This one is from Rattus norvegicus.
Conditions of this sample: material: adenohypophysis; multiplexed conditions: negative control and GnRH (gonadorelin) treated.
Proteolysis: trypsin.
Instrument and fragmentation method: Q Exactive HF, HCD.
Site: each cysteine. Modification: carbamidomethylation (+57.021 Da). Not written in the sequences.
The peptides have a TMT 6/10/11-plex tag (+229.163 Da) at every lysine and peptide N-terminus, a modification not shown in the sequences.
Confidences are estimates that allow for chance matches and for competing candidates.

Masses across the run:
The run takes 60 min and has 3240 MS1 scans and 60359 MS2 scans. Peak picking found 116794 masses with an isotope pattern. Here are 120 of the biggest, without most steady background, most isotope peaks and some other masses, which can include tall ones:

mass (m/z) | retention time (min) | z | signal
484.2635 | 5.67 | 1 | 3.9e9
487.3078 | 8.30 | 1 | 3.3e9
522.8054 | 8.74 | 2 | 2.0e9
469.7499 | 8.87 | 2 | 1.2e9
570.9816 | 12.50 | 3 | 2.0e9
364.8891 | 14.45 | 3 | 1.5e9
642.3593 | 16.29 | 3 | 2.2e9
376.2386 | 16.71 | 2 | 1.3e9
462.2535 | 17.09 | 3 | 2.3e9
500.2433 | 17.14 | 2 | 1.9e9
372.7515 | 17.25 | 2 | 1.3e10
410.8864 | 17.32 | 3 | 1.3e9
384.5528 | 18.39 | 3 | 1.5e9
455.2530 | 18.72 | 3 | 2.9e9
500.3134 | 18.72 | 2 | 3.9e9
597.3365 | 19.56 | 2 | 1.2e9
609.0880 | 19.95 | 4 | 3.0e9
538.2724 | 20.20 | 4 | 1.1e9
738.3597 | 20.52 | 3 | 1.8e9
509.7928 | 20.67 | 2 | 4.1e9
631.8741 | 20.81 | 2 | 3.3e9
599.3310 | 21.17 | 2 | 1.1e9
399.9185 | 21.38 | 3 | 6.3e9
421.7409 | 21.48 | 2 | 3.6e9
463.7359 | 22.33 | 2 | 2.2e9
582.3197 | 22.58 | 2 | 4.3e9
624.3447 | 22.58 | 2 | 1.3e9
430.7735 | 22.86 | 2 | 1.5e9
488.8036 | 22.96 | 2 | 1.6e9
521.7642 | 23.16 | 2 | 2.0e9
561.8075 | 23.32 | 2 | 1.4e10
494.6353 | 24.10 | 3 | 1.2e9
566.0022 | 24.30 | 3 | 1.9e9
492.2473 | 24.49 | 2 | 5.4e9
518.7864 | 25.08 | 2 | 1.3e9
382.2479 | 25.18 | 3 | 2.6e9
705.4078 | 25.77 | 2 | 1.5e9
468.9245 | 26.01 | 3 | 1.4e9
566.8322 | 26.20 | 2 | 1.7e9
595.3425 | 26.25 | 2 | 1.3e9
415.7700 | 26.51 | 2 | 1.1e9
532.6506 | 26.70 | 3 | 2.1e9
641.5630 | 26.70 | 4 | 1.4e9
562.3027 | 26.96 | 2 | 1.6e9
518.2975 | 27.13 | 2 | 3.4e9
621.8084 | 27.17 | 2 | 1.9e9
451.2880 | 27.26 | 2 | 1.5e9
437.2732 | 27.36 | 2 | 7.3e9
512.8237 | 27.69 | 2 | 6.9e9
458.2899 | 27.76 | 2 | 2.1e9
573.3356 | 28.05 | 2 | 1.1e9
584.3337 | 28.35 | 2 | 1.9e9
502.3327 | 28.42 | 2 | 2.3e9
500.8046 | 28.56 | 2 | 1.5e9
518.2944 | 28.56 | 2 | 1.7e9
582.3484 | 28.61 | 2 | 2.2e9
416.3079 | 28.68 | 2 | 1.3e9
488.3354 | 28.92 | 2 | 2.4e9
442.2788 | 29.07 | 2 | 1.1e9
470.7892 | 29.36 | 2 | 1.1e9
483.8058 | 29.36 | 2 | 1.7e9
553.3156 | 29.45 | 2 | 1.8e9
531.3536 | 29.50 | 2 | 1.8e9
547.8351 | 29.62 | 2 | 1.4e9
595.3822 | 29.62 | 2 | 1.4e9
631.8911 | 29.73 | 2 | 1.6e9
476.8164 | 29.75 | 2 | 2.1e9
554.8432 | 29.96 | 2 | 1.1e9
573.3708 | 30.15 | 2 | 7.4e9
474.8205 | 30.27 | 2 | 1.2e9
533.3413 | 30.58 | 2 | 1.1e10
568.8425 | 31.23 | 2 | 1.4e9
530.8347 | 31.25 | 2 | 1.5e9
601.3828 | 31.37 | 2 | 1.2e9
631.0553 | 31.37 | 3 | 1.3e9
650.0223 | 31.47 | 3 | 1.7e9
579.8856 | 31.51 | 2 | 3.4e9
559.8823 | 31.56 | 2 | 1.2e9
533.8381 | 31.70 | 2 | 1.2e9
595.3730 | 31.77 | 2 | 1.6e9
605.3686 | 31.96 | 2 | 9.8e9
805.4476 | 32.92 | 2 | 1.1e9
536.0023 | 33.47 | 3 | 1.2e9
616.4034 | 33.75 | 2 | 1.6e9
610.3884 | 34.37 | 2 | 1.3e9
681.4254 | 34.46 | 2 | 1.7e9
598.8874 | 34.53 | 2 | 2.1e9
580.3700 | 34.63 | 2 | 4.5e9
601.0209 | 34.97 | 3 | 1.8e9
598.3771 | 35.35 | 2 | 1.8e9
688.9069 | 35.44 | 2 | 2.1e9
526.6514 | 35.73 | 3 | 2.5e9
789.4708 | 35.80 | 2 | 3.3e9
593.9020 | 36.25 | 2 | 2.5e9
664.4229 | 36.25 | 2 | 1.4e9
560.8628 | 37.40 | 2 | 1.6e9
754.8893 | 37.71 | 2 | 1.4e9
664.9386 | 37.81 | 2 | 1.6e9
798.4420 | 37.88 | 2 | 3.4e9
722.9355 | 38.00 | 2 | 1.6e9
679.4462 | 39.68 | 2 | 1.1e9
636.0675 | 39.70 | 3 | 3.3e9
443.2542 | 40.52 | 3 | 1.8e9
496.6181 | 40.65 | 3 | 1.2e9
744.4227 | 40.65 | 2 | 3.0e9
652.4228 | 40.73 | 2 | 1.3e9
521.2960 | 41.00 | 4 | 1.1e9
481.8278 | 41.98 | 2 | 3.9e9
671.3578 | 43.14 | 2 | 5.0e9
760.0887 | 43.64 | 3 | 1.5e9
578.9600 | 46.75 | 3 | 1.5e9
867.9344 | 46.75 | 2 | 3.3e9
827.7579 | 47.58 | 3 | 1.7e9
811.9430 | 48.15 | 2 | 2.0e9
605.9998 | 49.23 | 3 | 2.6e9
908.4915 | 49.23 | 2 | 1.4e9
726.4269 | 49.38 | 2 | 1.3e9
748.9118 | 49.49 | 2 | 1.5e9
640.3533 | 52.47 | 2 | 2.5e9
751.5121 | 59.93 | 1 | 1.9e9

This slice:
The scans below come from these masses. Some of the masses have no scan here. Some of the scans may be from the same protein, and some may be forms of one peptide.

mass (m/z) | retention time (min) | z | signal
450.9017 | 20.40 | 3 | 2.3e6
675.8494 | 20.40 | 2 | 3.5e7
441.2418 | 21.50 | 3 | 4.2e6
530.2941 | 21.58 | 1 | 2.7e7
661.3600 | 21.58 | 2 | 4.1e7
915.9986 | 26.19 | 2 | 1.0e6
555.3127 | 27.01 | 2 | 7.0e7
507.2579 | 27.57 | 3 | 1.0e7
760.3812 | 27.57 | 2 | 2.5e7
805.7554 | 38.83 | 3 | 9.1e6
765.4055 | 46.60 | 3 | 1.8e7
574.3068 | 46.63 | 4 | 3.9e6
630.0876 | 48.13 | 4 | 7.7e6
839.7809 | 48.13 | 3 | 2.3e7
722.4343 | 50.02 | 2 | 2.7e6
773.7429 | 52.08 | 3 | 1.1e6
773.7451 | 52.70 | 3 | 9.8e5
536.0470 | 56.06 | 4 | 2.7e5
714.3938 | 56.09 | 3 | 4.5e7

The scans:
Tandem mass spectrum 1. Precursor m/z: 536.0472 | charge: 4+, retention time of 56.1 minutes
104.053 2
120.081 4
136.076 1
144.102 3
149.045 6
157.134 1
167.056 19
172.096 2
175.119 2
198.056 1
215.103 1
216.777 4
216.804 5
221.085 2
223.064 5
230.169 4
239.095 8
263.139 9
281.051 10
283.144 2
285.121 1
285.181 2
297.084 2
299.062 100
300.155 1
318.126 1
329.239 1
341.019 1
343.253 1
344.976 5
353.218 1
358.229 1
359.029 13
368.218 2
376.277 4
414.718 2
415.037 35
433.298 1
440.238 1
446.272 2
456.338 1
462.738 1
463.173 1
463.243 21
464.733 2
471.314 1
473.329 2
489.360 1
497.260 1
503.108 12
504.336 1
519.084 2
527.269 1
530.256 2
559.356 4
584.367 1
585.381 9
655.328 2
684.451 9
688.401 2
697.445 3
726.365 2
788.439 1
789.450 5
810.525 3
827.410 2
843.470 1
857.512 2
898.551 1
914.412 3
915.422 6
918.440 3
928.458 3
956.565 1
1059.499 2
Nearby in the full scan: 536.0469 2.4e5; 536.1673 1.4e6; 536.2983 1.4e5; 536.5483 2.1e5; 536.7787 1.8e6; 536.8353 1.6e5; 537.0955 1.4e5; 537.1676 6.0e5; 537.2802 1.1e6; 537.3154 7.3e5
Marked peaks: 585.381 b3+; 684.451 b4+; 230.169 intact tag; 928.458 y8+; 827.410 y7+; 655.328 y5+; 726.365 y6+; 530.256 y9++; 1059.499 y9+; 104.053 Imm-M; 464.733 y8++; 175.119 y1+; 456.338 b2+; 527.269 y4+; 898.551 b6+; 343.253 b1+; 440.238 y3+
Proposed peptide: IIEVVDAIMTTAQSHQR [fairly confident]
Source protein: ATP-dependent 6-phosphofructokinase, platelet type (Pfkp, P47860)

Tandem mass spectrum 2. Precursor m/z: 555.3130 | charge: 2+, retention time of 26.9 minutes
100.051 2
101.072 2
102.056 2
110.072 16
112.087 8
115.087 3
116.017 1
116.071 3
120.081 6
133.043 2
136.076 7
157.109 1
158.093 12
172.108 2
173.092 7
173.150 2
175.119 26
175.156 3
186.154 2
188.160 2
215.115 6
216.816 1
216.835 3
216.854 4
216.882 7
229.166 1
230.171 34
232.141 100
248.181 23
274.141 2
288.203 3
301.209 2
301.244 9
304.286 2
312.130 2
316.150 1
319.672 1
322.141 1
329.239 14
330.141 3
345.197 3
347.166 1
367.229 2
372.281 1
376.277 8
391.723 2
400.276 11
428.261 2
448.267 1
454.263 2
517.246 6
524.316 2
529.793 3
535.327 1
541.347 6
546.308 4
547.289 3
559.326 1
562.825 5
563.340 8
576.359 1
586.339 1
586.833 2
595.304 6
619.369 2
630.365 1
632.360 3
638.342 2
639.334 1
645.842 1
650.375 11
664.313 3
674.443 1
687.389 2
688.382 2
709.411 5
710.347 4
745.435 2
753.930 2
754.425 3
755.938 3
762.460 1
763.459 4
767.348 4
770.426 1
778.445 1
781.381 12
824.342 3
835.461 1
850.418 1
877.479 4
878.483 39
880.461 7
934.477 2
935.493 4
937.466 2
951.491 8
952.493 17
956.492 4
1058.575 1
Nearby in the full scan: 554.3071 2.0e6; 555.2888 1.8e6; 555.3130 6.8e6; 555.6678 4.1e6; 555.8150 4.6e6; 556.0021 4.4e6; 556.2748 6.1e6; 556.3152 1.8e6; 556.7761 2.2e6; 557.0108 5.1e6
Marked peaks: 232.141 y2+; 878.483 b6+; 230.171 intact tag; 175.119 y1+; 329.239 b1+; 158.093 y1-NH3+; 781.381 y7+; 400.276 b2+; 650.375 b4+; 301.244 a1+; 563.340 b3+; 112.087 Imm-R-NH3; 136.076 Imm-Y; 215.115 y2-NH3+; 935.493 b7+; 763.459 b5+; 546.308 precursor-H2O++; 710.347 y6+; 330.141 y3-NH3+; 547.289 y5+; 632.360 b4-H2O+; 745.435 b5-H2O+; 274.141 y5++; 372.281 a2+; 322.141 int AYS; 157.109 y1-H2O+; 316.150 int SLD; 347.166 y3+
Proposed peptide: VAYSLDGR [confident]
Source protein: Lactadherin (Mfge8, P70490)

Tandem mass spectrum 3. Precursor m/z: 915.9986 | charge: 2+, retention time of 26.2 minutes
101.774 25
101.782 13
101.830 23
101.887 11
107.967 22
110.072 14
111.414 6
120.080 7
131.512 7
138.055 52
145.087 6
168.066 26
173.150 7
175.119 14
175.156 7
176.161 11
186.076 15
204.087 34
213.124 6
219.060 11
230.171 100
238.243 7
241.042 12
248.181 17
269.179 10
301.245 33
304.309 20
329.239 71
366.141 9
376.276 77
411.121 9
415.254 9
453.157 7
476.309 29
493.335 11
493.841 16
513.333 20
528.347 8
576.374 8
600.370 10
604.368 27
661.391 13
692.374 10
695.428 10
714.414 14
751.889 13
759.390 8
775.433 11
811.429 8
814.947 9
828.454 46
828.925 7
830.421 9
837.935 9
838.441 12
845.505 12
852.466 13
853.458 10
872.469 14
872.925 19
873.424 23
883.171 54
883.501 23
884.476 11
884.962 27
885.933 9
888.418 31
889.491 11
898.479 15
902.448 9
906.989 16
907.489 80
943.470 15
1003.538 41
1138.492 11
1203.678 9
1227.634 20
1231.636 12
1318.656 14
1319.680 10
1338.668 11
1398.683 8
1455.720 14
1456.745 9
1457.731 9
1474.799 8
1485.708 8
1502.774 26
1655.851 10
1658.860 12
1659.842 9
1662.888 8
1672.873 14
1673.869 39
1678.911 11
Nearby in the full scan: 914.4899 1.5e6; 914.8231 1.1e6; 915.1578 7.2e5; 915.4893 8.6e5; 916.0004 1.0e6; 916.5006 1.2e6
Marked peaks: 230.171 intact tag; 907.489 precursor-NH3++; 376.276 y1+; 329.239 b1+; 828.454 y5+; 1003.538 b7+; 301.245 a1+; 476.309 b2+; 604.368 b3+; 1502.774 y11+; 1227.634 y9+; 513.333 y2+; 906.989 precursor-H2O++; 943.470 y6+; 110.072 Imm-H; 1455.720 b11+; 1318.656 b10+; 714.414 y4+; 751.889 y11++; 661.391 b4+; 1231.636 b9+; 775.433 b5+; 1338.668 y10-NH3+; 600.370 y3+; 811.429 y5-NH3+; 576.374 a3+; 120.080 Imm-F
Proposed peptide: VFQGNLDNNSHK [confident]
Source protein: Lactadherin (Mfge8, P70490)

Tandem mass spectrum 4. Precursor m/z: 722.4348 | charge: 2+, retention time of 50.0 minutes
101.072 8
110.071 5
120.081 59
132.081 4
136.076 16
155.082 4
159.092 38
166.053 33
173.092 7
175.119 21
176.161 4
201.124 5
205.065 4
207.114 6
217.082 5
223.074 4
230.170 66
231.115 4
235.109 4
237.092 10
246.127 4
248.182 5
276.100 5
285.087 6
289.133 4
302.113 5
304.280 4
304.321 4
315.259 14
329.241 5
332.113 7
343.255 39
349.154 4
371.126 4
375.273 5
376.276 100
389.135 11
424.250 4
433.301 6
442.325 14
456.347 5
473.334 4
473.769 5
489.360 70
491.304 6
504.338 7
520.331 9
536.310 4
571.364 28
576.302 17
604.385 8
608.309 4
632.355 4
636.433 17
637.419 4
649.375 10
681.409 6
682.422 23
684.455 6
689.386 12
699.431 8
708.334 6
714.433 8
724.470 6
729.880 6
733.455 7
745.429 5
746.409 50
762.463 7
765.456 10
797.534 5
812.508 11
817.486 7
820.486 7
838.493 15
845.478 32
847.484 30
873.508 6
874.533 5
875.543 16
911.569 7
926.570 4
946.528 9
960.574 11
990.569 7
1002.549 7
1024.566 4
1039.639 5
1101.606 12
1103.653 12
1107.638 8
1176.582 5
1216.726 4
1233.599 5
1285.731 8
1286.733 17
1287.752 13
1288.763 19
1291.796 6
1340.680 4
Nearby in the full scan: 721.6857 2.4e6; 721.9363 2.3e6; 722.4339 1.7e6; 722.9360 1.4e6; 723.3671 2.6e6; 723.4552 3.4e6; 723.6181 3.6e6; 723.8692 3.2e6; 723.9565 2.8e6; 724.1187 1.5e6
Marked peaks: 230.170 intact tag; 343.255 b1+; 571.364 b3+; 175.119 y1+; 315.259 a1+; 442.325 b2+; 1101.606 y9+; 812.508 b5+; 101.072 Imm-Q; 699.431 b4+; 1002.549 y8+; 911.569 b6+; 681.409 b4-H2O+; 873.508 y7+; 745.429 y6+; 1039.639 b7+; 289.133 y2-NH3+; 632.355 y5+
Proposed peptide: LVEQLVQVMR [confident]
Source protein: Peptide deformylase (Pdf, F1LVY9)

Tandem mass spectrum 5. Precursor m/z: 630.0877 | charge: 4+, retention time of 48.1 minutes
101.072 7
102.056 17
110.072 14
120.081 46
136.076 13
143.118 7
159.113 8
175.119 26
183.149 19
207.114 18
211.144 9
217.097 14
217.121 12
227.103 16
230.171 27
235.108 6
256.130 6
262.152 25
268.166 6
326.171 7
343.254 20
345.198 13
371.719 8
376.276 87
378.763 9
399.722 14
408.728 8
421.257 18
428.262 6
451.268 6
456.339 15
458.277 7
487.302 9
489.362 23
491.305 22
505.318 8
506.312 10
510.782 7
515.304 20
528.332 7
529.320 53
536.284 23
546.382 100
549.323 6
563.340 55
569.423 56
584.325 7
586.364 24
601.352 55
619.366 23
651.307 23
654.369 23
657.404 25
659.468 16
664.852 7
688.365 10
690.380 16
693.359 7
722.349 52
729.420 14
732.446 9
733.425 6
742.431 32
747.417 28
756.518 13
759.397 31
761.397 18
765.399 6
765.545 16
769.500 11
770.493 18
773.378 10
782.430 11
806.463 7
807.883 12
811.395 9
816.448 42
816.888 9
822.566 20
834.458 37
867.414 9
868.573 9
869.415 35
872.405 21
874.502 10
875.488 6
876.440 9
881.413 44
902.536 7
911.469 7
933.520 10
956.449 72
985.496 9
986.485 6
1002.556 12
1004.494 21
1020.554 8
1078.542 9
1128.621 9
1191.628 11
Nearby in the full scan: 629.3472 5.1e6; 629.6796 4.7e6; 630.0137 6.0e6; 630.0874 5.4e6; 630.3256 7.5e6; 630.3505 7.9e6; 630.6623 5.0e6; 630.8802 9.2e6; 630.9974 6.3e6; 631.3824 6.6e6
Marked peaks: 546.382 y3+; 376.276 y1+; 601.352 b3-H2O+; 120.081 Imm-F; 881.413 b13++; 230.171 intact tag; 489.362 y2+; 619.366 b3+; 872.405 b13-H2O++; 102.056 Imm-E; 659.468 y4+; 110.072 Imm-H; 756.518 y5+; 807.883 b12-H2O++; 1191.628 b8+; 773.378 b11++; 1078.542 b7+; 732.446 b4+; 378.763 y5++; 816.888 b12++; 664.852 b9++; 693.359 b10++; 986.485 b15++; 268.166 int PLG
Proposed peptide: FELLGCELHGCSEPLGLK [confident]
Source protein: Lactadherin (Mfge8, P70490)
Likely interfering peptide: LILPVGPAGGNQM[Oxidation]LEQYDK (4+, m/z 630.10): 456.339 b2+; 491.305 y2+; 569.423 b3+; 654.369 y3+; 765.545 b5+; 782.430 y4+; 822.566 b6+; 911.469 y5+

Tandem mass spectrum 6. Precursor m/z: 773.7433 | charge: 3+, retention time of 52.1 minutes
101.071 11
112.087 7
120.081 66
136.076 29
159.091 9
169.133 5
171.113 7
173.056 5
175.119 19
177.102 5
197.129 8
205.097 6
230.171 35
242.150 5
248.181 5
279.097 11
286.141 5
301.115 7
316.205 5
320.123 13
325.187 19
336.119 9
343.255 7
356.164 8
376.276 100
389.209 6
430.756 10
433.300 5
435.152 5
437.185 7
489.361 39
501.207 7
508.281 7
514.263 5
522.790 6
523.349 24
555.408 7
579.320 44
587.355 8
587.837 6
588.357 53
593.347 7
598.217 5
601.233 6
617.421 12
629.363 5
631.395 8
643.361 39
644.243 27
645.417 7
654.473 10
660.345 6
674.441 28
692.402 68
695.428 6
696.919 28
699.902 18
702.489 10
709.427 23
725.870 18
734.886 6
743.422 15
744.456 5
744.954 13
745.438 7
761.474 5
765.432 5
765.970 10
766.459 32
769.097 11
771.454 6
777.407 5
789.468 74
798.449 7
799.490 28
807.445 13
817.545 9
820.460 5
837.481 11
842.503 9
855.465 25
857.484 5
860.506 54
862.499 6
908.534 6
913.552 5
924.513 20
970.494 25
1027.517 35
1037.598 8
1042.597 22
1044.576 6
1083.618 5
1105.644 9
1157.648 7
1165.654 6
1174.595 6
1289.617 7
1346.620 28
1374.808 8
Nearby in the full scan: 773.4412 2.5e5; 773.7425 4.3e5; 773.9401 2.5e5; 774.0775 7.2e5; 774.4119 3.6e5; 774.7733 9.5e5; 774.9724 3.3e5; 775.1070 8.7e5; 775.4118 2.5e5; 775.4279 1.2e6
Marked peaks: 376.276 y1+; 789.468 y5+; 692.402 b4+; 120.081 Imm-F; 860.506 y6+; 579.320 b3+; 489.361 y2+; 1027.517 b7+; 230.171 intact tag; 136.076 Imm-Y; 674.441 y4+; 1346.620 b10+; 855.465 b5+; 970.494 b6+; 320.123 int DGF; 617.421 y3+; 101.071 Imm-Q; 279.097 int YD; 430.756 y6++; 336.119 int YDG; 301.115 int N[Deamidated]GQ; 508.281 b2+; 1289.617 b9+; 171.113 int GL; 205.097 int GF; 173.056 int DG; 242.150 int QI; 435.152 int DGFD; 286.141 int DGL; 177.102 int GF-CO
Proposed peptide: MFAIYDGFDGLAN[Deamidated]GQIK [fairly confident]
Source protein: ATP-dependent 6-phosphofructokinase, platelet type (Pfkp, P47860)

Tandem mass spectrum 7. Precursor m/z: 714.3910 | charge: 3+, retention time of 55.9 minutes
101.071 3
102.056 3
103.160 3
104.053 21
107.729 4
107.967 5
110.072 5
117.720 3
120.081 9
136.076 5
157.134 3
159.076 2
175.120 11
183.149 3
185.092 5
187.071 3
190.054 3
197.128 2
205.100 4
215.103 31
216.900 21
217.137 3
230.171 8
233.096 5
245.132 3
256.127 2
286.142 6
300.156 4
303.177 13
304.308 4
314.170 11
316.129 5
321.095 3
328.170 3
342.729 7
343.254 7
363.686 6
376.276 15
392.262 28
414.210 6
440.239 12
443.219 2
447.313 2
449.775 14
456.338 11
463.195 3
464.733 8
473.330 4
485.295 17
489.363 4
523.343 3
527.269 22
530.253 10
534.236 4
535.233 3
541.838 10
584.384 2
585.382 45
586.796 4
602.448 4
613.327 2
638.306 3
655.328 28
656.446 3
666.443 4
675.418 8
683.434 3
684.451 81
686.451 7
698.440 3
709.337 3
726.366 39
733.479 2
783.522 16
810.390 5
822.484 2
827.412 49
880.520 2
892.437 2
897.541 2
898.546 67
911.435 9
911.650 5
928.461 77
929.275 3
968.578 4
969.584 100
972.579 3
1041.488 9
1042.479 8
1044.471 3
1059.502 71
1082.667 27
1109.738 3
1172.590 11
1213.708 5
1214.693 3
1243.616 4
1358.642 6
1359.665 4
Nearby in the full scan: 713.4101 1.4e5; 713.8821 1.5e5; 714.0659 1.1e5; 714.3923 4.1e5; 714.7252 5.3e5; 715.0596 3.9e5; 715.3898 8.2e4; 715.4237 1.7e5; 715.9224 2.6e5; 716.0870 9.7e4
The same neutral mass as scan 1, in a different charge state and at about the same time. Recurring here: that scan's y4+, y5+, y6+, y7+, y8+, y8++, y9+ and y9++.
Marked peaks: 969.584 b7+; 684.451 b4+; 928.461 y8+; 1059.502 y9+; 898.546 b6+; 827.412 y7+; 585.382 b3+; 726.366 y6+; 215.103 int VD; 655.328 y5+; 1082.667 b8+; 527.269 y4+; 104.053 Imm-M; 783.522 b5+; 303.177 y2+; 440.239 y3+; 175.120 y1+; 1172.590 y10+; 314.170 int VVD; 456.338 b2+; 530.253 y9++; 1041.488 y9-H2O+; 911.435 y8-NH3+; 464.733 y8++; 1042.479 y9-NH3+; 230.171 intact tag; 343.254 b1+; 363.686 y6++; 414.210 y7++; 286.142 int VDA; 1358.642 y12+; 233.096 int MT; 110.072 Imm-H; 810.390 y7-NH3+; 1213.708 b9+; 666.443 b4-H2O+; 586.796 y10++; 1243.616 y11+; 205.100 int MT-CO; 300.156 int DAI; 217.137 int IM-CO; 709.337 y6-NH3+; 638.306 y5-NH3+; 187.071 int DA; 102.056 Imm-E; 245.132 int IM; 101.071 Imm-Q; 328.170 y5++; 159.076 int DA-CO
Proposed peptide: IIEVVDAIMTTAQSHQR [confident]
Source protein: ATP-dependent 6-phosphofructokinase, platelet type (Pfkp, P47860)

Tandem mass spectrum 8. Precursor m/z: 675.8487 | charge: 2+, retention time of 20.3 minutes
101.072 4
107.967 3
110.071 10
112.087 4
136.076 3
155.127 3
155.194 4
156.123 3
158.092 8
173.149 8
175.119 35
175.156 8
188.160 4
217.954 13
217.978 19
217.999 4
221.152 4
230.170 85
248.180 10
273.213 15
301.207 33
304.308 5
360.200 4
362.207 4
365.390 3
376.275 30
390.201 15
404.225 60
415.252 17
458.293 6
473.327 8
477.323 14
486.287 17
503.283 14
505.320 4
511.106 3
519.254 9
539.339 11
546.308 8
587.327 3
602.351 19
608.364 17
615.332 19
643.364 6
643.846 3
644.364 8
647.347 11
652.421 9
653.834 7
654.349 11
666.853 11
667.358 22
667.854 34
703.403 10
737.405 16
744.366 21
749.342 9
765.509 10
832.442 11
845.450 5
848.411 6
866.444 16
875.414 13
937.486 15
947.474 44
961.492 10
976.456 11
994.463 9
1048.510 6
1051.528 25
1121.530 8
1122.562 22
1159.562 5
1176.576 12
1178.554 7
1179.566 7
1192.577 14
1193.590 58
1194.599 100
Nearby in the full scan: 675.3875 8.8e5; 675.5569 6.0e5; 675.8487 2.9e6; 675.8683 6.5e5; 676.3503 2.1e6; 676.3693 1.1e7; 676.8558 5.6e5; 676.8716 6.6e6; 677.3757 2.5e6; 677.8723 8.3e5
Marked peaks: 230.170 intact tag; 404.225 y3+; 947.474 b6+; 175.119 y1+; 602.351 b3+; 390.201 b1+; 503.283 b2+; 1176.576 b8+; 666.853 precursor-H2O++; 832.442 b5+; 961.492 y8+; 703.403 b4+; 519.254 y4+; 749.342 y6+; 158.092 y1-NH3+; 1048.510 b7+; 848.411 y7+; 1159.562 b8-NH3+; 362.207 a1+; 101.072 Imm-Q; 112.087 Imm-R-NH3
Proposed peptide: CLVTEDTQR [confident]
Source protein: Lactadherin (Mfge8, P70490)

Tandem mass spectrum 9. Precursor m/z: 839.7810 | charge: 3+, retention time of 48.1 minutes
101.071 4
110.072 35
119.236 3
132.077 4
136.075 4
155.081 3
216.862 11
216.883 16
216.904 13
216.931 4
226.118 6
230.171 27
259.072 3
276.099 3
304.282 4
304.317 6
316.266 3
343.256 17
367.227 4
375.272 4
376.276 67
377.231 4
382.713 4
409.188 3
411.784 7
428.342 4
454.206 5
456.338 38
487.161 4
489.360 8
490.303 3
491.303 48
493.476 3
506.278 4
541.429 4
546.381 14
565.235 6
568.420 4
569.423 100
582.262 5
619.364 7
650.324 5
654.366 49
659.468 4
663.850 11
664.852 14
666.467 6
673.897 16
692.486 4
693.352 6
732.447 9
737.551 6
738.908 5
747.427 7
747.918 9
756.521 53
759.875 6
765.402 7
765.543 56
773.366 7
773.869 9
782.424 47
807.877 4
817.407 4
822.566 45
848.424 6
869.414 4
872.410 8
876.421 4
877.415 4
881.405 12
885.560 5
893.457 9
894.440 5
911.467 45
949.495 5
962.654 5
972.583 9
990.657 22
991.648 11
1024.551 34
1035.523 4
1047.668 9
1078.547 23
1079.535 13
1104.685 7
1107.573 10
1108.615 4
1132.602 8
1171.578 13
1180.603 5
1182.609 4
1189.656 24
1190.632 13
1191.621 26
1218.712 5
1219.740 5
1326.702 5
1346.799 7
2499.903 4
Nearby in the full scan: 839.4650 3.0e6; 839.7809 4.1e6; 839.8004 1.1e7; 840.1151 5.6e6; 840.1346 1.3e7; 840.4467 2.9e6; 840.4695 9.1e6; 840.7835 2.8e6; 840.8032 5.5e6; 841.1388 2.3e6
Same neutral mass as scan 5, in a different charge state and at about the same time. Recurring here: that scan's b10++, b11++, b13++, y1+, y2+, y3+, y4+ and y5+.
Marked peaks: 376.276 y1+; 756.521 y5+; 110.072 Imm-H; 230.171 intact tag; 1191.621 b8+; 1189.656 y9+; 1078.547 b7+; 546.381 y3+; 664.852 b9++; 881.405 b13++; 663.850 y10++; 773.869 b11++ 13C; 732.447 b4+; 893.457 y14++; 972.583 y7+; 1132.602 y8+; 489.360 y2+; 872.410 b13-H2O++; 619.364 b3+; 773.366 b11++; 693.352 b10++; 949.495 b6+; 885.560 y6+; 1326.702 y10+; 807.877 b12-H2O++; 659.468 y4+; 506.278 b2+
Proposed peptide: FELLGCELHGCSEPLGLK [confident]
Source protein: Lactadherin (Mfge8, P70490)
Likely interfering peptide: LILPVGPAGGNQM[Oxidation]LEQYDK (3+, m/z 839.80): 456.338 b2+; 491.303 y2+; 569.423 b3+; 654.366 y3+; 765.543 b5+; 782.424 y4+; 822.566 b6+; 911.467 y5+; 990.657 b8+; 1024.551 y6+; 1047.668 b9+; 1171.578 y7+; 1346.799 b12+

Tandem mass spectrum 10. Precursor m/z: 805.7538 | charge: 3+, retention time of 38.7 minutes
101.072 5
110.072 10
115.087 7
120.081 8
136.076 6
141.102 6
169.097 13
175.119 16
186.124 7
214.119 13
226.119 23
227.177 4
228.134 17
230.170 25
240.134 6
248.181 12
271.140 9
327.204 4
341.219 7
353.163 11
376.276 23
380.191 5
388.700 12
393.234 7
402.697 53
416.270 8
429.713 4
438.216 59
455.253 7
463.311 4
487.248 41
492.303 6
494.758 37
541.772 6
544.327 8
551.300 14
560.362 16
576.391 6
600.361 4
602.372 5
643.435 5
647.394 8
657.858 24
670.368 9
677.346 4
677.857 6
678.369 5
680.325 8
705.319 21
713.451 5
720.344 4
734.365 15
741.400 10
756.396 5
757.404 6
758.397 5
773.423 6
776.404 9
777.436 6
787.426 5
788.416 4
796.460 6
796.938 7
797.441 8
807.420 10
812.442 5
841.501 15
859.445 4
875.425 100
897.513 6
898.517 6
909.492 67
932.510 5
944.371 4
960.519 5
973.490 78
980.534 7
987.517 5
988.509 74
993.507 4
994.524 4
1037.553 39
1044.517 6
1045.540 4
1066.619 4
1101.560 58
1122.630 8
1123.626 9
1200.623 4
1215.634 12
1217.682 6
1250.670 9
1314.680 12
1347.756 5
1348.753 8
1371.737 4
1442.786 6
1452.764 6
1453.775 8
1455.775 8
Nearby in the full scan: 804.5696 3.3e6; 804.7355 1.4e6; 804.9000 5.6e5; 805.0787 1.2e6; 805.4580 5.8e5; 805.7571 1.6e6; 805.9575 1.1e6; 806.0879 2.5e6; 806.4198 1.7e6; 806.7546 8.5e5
Marked peaks: 875.425 b6+; 973.490 y10+; 988.509 b7+; 909.492 y10-CH4SO+; 1101.560 y12+; 487.248 y10++; 1037.553 y12-CH4SO+; 230.170 intact tag; 226.119 int GAP; 705.319 b4+; 228.134 int VGA; 175.119 y1+; 734.365 y7+; 1215.634 b9+; 1314.680 b10+; 741.400 y8-CH4SO+; 670.368 y7-CH4SO+; 271.140 int NVG; 980.534 y11-CH4SO+; 341.219 int IIN; 1044.517 y11+; 1442.786 b12+; 240.134 int APA; 960.519 a7+; 812.442 y9-CH4SO+; 1200.623 y13+; 677.346 y6+; 1371.737 b11+; 327.204 int INV
Proposed peptide: SNCNVAIINVGAPAAGM[Oxidation]NAAVR [fairly confident]
Source protein: ATP-dependent 6-phosphofructokinase, platelet type (Pfkp, P47860)

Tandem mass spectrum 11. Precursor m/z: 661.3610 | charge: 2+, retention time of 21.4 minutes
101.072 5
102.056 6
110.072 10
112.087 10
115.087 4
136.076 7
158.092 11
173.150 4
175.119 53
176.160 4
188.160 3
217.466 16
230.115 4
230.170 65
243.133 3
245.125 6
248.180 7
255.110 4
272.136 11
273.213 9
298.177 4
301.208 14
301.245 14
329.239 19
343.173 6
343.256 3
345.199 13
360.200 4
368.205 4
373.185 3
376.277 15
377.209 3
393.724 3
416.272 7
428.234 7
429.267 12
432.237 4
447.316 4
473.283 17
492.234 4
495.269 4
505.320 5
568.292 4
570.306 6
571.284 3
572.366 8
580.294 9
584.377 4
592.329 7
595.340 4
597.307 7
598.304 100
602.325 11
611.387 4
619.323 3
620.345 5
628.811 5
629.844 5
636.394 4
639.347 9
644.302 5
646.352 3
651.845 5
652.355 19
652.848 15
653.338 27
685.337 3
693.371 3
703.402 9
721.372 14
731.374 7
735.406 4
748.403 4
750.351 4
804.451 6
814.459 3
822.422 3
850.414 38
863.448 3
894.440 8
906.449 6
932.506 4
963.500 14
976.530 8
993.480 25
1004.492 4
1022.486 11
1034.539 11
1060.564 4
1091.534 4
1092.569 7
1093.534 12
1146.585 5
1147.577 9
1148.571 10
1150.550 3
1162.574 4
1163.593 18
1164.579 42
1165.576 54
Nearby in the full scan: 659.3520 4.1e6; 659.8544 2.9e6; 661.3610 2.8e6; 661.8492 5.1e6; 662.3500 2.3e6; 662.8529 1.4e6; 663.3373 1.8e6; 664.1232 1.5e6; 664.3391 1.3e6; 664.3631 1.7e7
Marked peaks: 230.170 intact tag; 175.119 y1+; 993.480 y10+; 652.355 precursor-H2O++; 329.239 b1+; 652.848 precursor-NH3++; 301.245 a1+; 158.092 y1-NH3+; 112.087 Imm-R-NH3; 703.402 b5+; 572.366 b4+; 416.272 b2+; 906.449 y9+; 245.125 y2-NH3+; 804.451 b6+; 101.072 Imm-Q; 932.506 b7+; 1060.564 b9+; 750.351 y7+; 619.323 y6+; 373.185 y4-NH3+
Proposed peptide: VSGVMTQGASR [confident]
Source protein: Lactadherin (Mfge8, P70490)
Likely interfering peptide: AQYEEIANR (2+, m/z 661.85): 360.200 y3+; 429.267 b2+; 473.283 y4+; 592.329 b3+; 602.325 y5+; 721.372 b4+; 731.374 y6+; 850.414 b5+; 963.500 b6+; 1022.486 y8+; 1034.539 b7+

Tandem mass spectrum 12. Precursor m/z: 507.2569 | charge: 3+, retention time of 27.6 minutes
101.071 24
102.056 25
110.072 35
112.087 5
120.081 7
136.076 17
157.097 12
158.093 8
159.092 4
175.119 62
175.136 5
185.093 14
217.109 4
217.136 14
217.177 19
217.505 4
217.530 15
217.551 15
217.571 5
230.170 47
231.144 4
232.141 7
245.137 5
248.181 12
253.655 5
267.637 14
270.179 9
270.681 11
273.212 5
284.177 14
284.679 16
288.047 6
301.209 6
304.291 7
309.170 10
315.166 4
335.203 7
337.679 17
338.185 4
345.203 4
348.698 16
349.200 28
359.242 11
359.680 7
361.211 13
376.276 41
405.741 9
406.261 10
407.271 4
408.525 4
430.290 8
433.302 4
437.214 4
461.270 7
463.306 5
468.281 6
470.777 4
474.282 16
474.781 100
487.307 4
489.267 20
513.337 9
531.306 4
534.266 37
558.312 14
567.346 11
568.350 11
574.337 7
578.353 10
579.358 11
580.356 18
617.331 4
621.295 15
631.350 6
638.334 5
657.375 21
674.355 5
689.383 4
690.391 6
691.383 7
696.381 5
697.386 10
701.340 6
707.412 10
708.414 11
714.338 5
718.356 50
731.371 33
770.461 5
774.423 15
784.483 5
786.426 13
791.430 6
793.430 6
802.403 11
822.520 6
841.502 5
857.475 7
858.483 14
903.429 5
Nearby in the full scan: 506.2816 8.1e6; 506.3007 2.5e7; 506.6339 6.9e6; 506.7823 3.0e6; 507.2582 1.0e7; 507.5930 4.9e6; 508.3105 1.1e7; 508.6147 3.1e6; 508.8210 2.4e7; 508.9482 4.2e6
Marked peaks: 175.119 y1+; 718.356 y6+; 230.170 intact tag; 534.266 y4+; 731.371 b5+; 101.071 Imm-Q; 489.267 b2+; 621.295 y5+; 267.637 y4++; 361.211 b1+; 802.403 b6+; 158.093 y1-NH3+; 461.270 a2+; 120.081 Imm-F; 359.680 y6++; 112.087 Imm-R-NH3; 674.355 b4+; 903.429 y9+; 714.338 b5-NH3+; 437.214 y3+; 617.331 b3+
Proposed peptide: MQQGGAPSPFDR [confident]
Source protein: ATP-dependent 6-phosphofructokinase, platelet type (Pfkp, P47860)

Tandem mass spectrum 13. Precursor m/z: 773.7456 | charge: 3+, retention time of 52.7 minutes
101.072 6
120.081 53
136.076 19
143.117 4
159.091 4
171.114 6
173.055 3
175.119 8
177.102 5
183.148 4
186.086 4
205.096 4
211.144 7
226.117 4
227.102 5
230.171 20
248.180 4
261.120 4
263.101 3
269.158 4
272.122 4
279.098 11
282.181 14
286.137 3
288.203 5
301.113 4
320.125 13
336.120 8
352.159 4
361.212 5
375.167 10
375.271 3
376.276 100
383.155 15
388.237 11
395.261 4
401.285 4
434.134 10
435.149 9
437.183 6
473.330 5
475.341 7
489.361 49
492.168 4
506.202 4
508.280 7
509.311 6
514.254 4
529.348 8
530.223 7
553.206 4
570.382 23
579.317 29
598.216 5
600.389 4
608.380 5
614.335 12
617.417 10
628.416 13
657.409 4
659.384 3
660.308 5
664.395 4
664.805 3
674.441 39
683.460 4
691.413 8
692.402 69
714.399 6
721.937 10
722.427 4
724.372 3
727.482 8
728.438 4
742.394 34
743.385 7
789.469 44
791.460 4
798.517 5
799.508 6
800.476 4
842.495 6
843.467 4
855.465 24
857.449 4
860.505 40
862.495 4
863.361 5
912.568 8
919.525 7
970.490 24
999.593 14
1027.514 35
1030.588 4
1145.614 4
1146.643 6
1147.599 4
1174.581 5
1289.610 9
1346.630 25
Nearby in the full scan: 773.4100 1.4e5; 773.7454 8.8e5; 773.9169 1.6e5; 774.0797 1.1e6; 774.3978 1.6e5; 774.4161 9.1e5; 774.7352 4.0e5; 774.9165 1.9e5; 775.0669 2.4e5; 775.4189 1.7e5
The same precursor as scan 6. The peaks in common include that scan's b9+, b10+, y1+, y2+, y3+, y4+, y5+ and y6+.
Marked peaks: 376.276 y1+; 692.402 b4+; 120.081 Imm-F; 489.361 y2+; 789.469 y5+; 860.505 y6+; 674.441 y4+; 1027.514 b7+; 579.317 b3+; 1346.630 b10+; 970.490 b6+; 855.465 b5+; 230.171 intact tag; 136.076 Imm-Y; 320.125 int DGF; 279.098 int YD; 617.417 y3+; 1289.610 b9+; 435.149 int DGFD; 336.120 int YDG; 508.280 b2+; 171.114 int GL; 101.072 Imm-Q; 1174.581 b8+; 177.102 int GF-CO; 361.212 b1+; 205.096 int GF; 186.086 int GQ; 143.117 int GL-CO; 600.389 y3-NH3+; 301.113 int N[Deamidated]GQ; 657.409 y4-NH3+; 173.055 int DG; 263.101 int FD; 724.372 y12-NH3++
Proposed peptide: MFAIYDGFDGLAN[Deamidated]GQIK [confident]
Source protein: ATP-dependent 6-phosphofructokinase, platelet type (Pfkp, P47860)

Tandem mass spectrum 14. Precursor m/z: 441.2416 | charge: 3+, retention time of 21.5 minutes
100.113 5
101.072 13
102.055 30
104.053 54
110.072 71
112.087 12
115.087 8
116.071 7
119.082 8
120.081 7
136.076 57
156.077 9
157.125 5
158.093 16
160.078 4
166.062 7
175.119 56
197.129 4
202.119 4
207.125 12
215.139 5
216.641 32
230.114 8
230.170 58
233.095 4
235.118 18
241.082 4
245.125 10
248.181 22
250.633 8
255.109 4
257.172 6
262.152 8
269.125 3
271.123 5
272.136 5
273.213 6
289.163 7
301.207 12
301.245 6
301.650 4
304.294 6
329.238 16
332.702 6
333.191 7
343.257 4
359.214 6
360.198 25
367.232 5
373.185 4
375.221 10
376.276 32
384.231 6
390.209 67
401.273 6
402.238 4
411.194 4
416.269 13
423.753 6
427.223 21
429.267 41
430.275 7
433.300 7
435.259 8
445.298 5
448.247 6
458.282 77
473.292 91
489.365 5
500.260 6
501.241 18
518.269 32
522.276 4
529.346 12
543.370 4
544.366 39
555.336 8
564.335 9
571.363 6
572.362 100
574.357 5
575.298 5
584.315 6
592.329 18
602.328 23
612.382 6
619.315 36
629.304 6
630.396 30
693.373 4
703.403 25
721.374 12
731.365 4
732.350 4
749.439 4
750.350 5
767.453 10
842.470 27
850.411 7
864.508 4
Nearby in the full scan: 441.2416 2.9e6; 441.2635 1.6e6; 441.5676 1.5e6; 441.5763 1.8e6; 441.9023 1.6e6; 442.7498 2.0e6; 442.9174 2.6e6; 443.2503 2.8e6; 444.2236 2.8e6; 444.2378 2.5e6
The same neutral mass as scan 11, in a different charge state and at about the same time. The peaks in common include that scan's b1+, b2+, b4+, b5+, y1+, y6+ and y7+.
Marked peaks: 572.362 b4+; 473.292 b3+; 390.209 y4+; 230.170 intact tag; 175.119 y1+; 104.053 Imm-M; 544.366 a4+; 619.315 y6+; 518.269 y5+; 703.403 b5+; 501.241 y5-NH3+; 329.238 b1+; 158.093 y1-NH3+; 416.269 b2+; 101.072 Imm-Q; 112.087 Imm-R-NH3; 245.125 y2-NH3+; 250.633 y5-H2O++; 262.152 y2+; 333.191 y3+; 301.245 a1+; 500.260 y5-H2O+; 445.298 a3+; 750.350 y7+; 732.350 y7-H2O+; 301.650 y6-NH3++; 373.185 y4-NH3+
Proposed peptide: VSGVMTQGASR [confident]
Source protein: Lactadherin (Mfge8, P70490)

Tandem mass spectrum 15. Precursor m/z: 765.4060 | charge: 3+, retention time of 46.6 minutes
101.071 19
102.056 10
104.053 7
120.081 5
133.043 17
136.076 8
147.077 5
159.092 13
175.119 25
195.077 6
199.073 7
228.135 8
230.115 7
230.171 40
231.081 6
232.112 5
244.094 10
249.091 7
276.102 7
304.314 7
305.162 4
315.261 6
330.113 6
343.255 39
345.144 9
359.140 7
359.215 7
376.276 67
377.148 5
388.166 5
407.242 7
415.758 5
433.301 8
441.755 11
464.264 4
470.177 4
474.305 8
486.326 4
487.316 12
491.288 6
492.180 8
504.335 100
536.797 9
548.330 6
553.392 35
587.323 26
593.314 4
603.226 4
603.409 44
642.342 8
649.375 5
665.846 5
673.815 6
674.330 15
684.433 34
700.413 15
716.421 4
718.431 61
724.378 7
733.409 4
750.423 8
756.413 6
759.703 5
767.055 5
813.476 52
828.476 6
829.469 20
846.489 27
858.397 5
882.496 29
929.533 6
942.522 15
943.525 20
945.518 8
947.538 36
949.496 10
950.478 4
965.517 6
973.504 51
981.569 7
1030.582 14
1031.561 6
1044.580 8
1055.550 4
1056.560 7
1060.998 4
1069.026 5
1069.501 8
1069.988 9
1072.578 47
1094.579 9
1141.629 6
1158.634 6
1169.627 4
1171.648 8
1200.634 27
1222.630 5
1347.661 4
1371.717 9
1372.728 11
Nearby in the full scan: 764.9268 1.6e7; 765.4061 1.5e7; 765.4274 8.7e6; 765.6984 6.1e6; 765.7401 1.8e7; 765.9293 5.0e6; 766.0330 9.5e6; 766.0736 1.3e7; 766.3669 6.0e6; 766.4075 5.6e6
Marked peaks: 504.335 y2+; 376.276 y1+; 718.431 y4+; 813.476 b5+; 973.504 b6+; 1072.578 b7+; 603.409 y3+; 230.171 intact tag; 343.255 b1+; 947.538 y6+; 553.392 b3+; 684.433 b4+; 846.489 y5+; 1200.634 b8+; 829.469 y5-NH3+; 101.071 Imm-Q; 133.043 Imm-C(cam); 244.094 int QD; 102.056 Imm-E; 1094.579 y7+; 228.135 int VQ; 1044.580 a7+; 492.180 int M[Oxidation]TQD; 945.518 a6+; 249.091 int M[Oxidation]T; 276.102 int QM[Oxidation]; 230.115 int TQ; 104.053 Imm-M; 359.140 int QM[Oxidation]T-H2O; 315.261 a1+; 929.533 y6-H2O+; 828.476 y5-H2O+; 1158.634 y8-CH4SO+; 231.081 int M[Oxidation]T-H2O; 388.166 int CVQ; 377.148 int QM[Oxidation]T; 1222.630 y8+; 486.326 y2-H2O+; 1347.661 b9+
Proposed peptide: LPLMECVQM[Oxidation]TQDVQK [confident]
Source protein: ATP-dependent 6-phosphofructokinase, platelet type (Pfkp, P47860)

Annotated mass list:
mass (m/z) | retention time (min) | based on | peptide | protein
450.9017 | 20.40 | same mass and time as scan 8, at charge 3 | CLVTEDTQR | Mfge8
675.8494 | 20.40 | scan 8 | CLVTEDTQR | Mfge8
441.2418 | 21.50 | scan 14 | VSGVMTQGASR | Mfge8
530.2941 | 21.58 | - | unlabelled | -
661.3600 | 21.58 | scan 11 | VSGVMTQGASR | Mfge8
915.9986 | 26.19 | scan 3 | VFQGNLDNNSHK | Mfge8
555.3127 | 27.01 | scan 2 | VAYSLDGR | Mfge8
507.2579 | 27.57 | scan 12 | MQQGGAPSPFDR | Pfkp
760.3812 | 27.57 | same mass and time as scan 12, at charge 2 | MQQGGAPSPFDR | Pfkp
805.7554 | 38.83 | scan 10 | SNCNVAIINVGAPAAGM[Oxidation]NAAVR | Pfkp
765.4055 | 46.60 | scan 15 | LPLMECVQM[Oxidation]TQDVQK | Pfkp
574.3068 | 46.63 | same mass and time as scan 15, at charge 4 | LPLMECVQM[Oxidation]TQDVQK | Pfkp
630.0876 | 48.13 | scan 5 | FELLGCELHGCSEPLGLK | Mfge8
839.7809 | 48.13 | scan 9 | FELLGCELHGCSEPLGLK | Mfge8
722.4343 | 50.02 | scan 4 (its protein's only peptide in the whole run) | LVEQLVQVMR | Pdf (rests on one peptide)
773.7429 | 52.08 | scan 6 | MFAIYDGFDGLAN[Deamidated]GQIK | Pfkp
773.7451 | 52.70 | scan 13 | MFAIYDGFDGLAN[Deamidated]GQIK | Pfkp
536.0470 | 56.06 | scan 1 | IIEVVDAIMTTAQSHQR | Pfkp
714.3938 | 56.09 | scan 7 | IIEVVDAIMTTAQSHQR | Pfkp

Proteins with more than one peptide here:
- Scans 1, 6, 7, 10, 12, 13 and 15: 5 peptides of ATP-dependent 6-phosphofructokinase, platelet type (Pfkp, P47860). These scans cover residues 194-210, 355-369, 409-430, 443-459 and 672-683 of its 788 residues.
- Scans 2, 3, 5, 8, 9, 11 and 14: 5 peptides of Lactadherin (Mfge8, P70490). These scans cover residues 79-87, 179-189, 201-208, 262-279 and 383-394 of its 427 residues.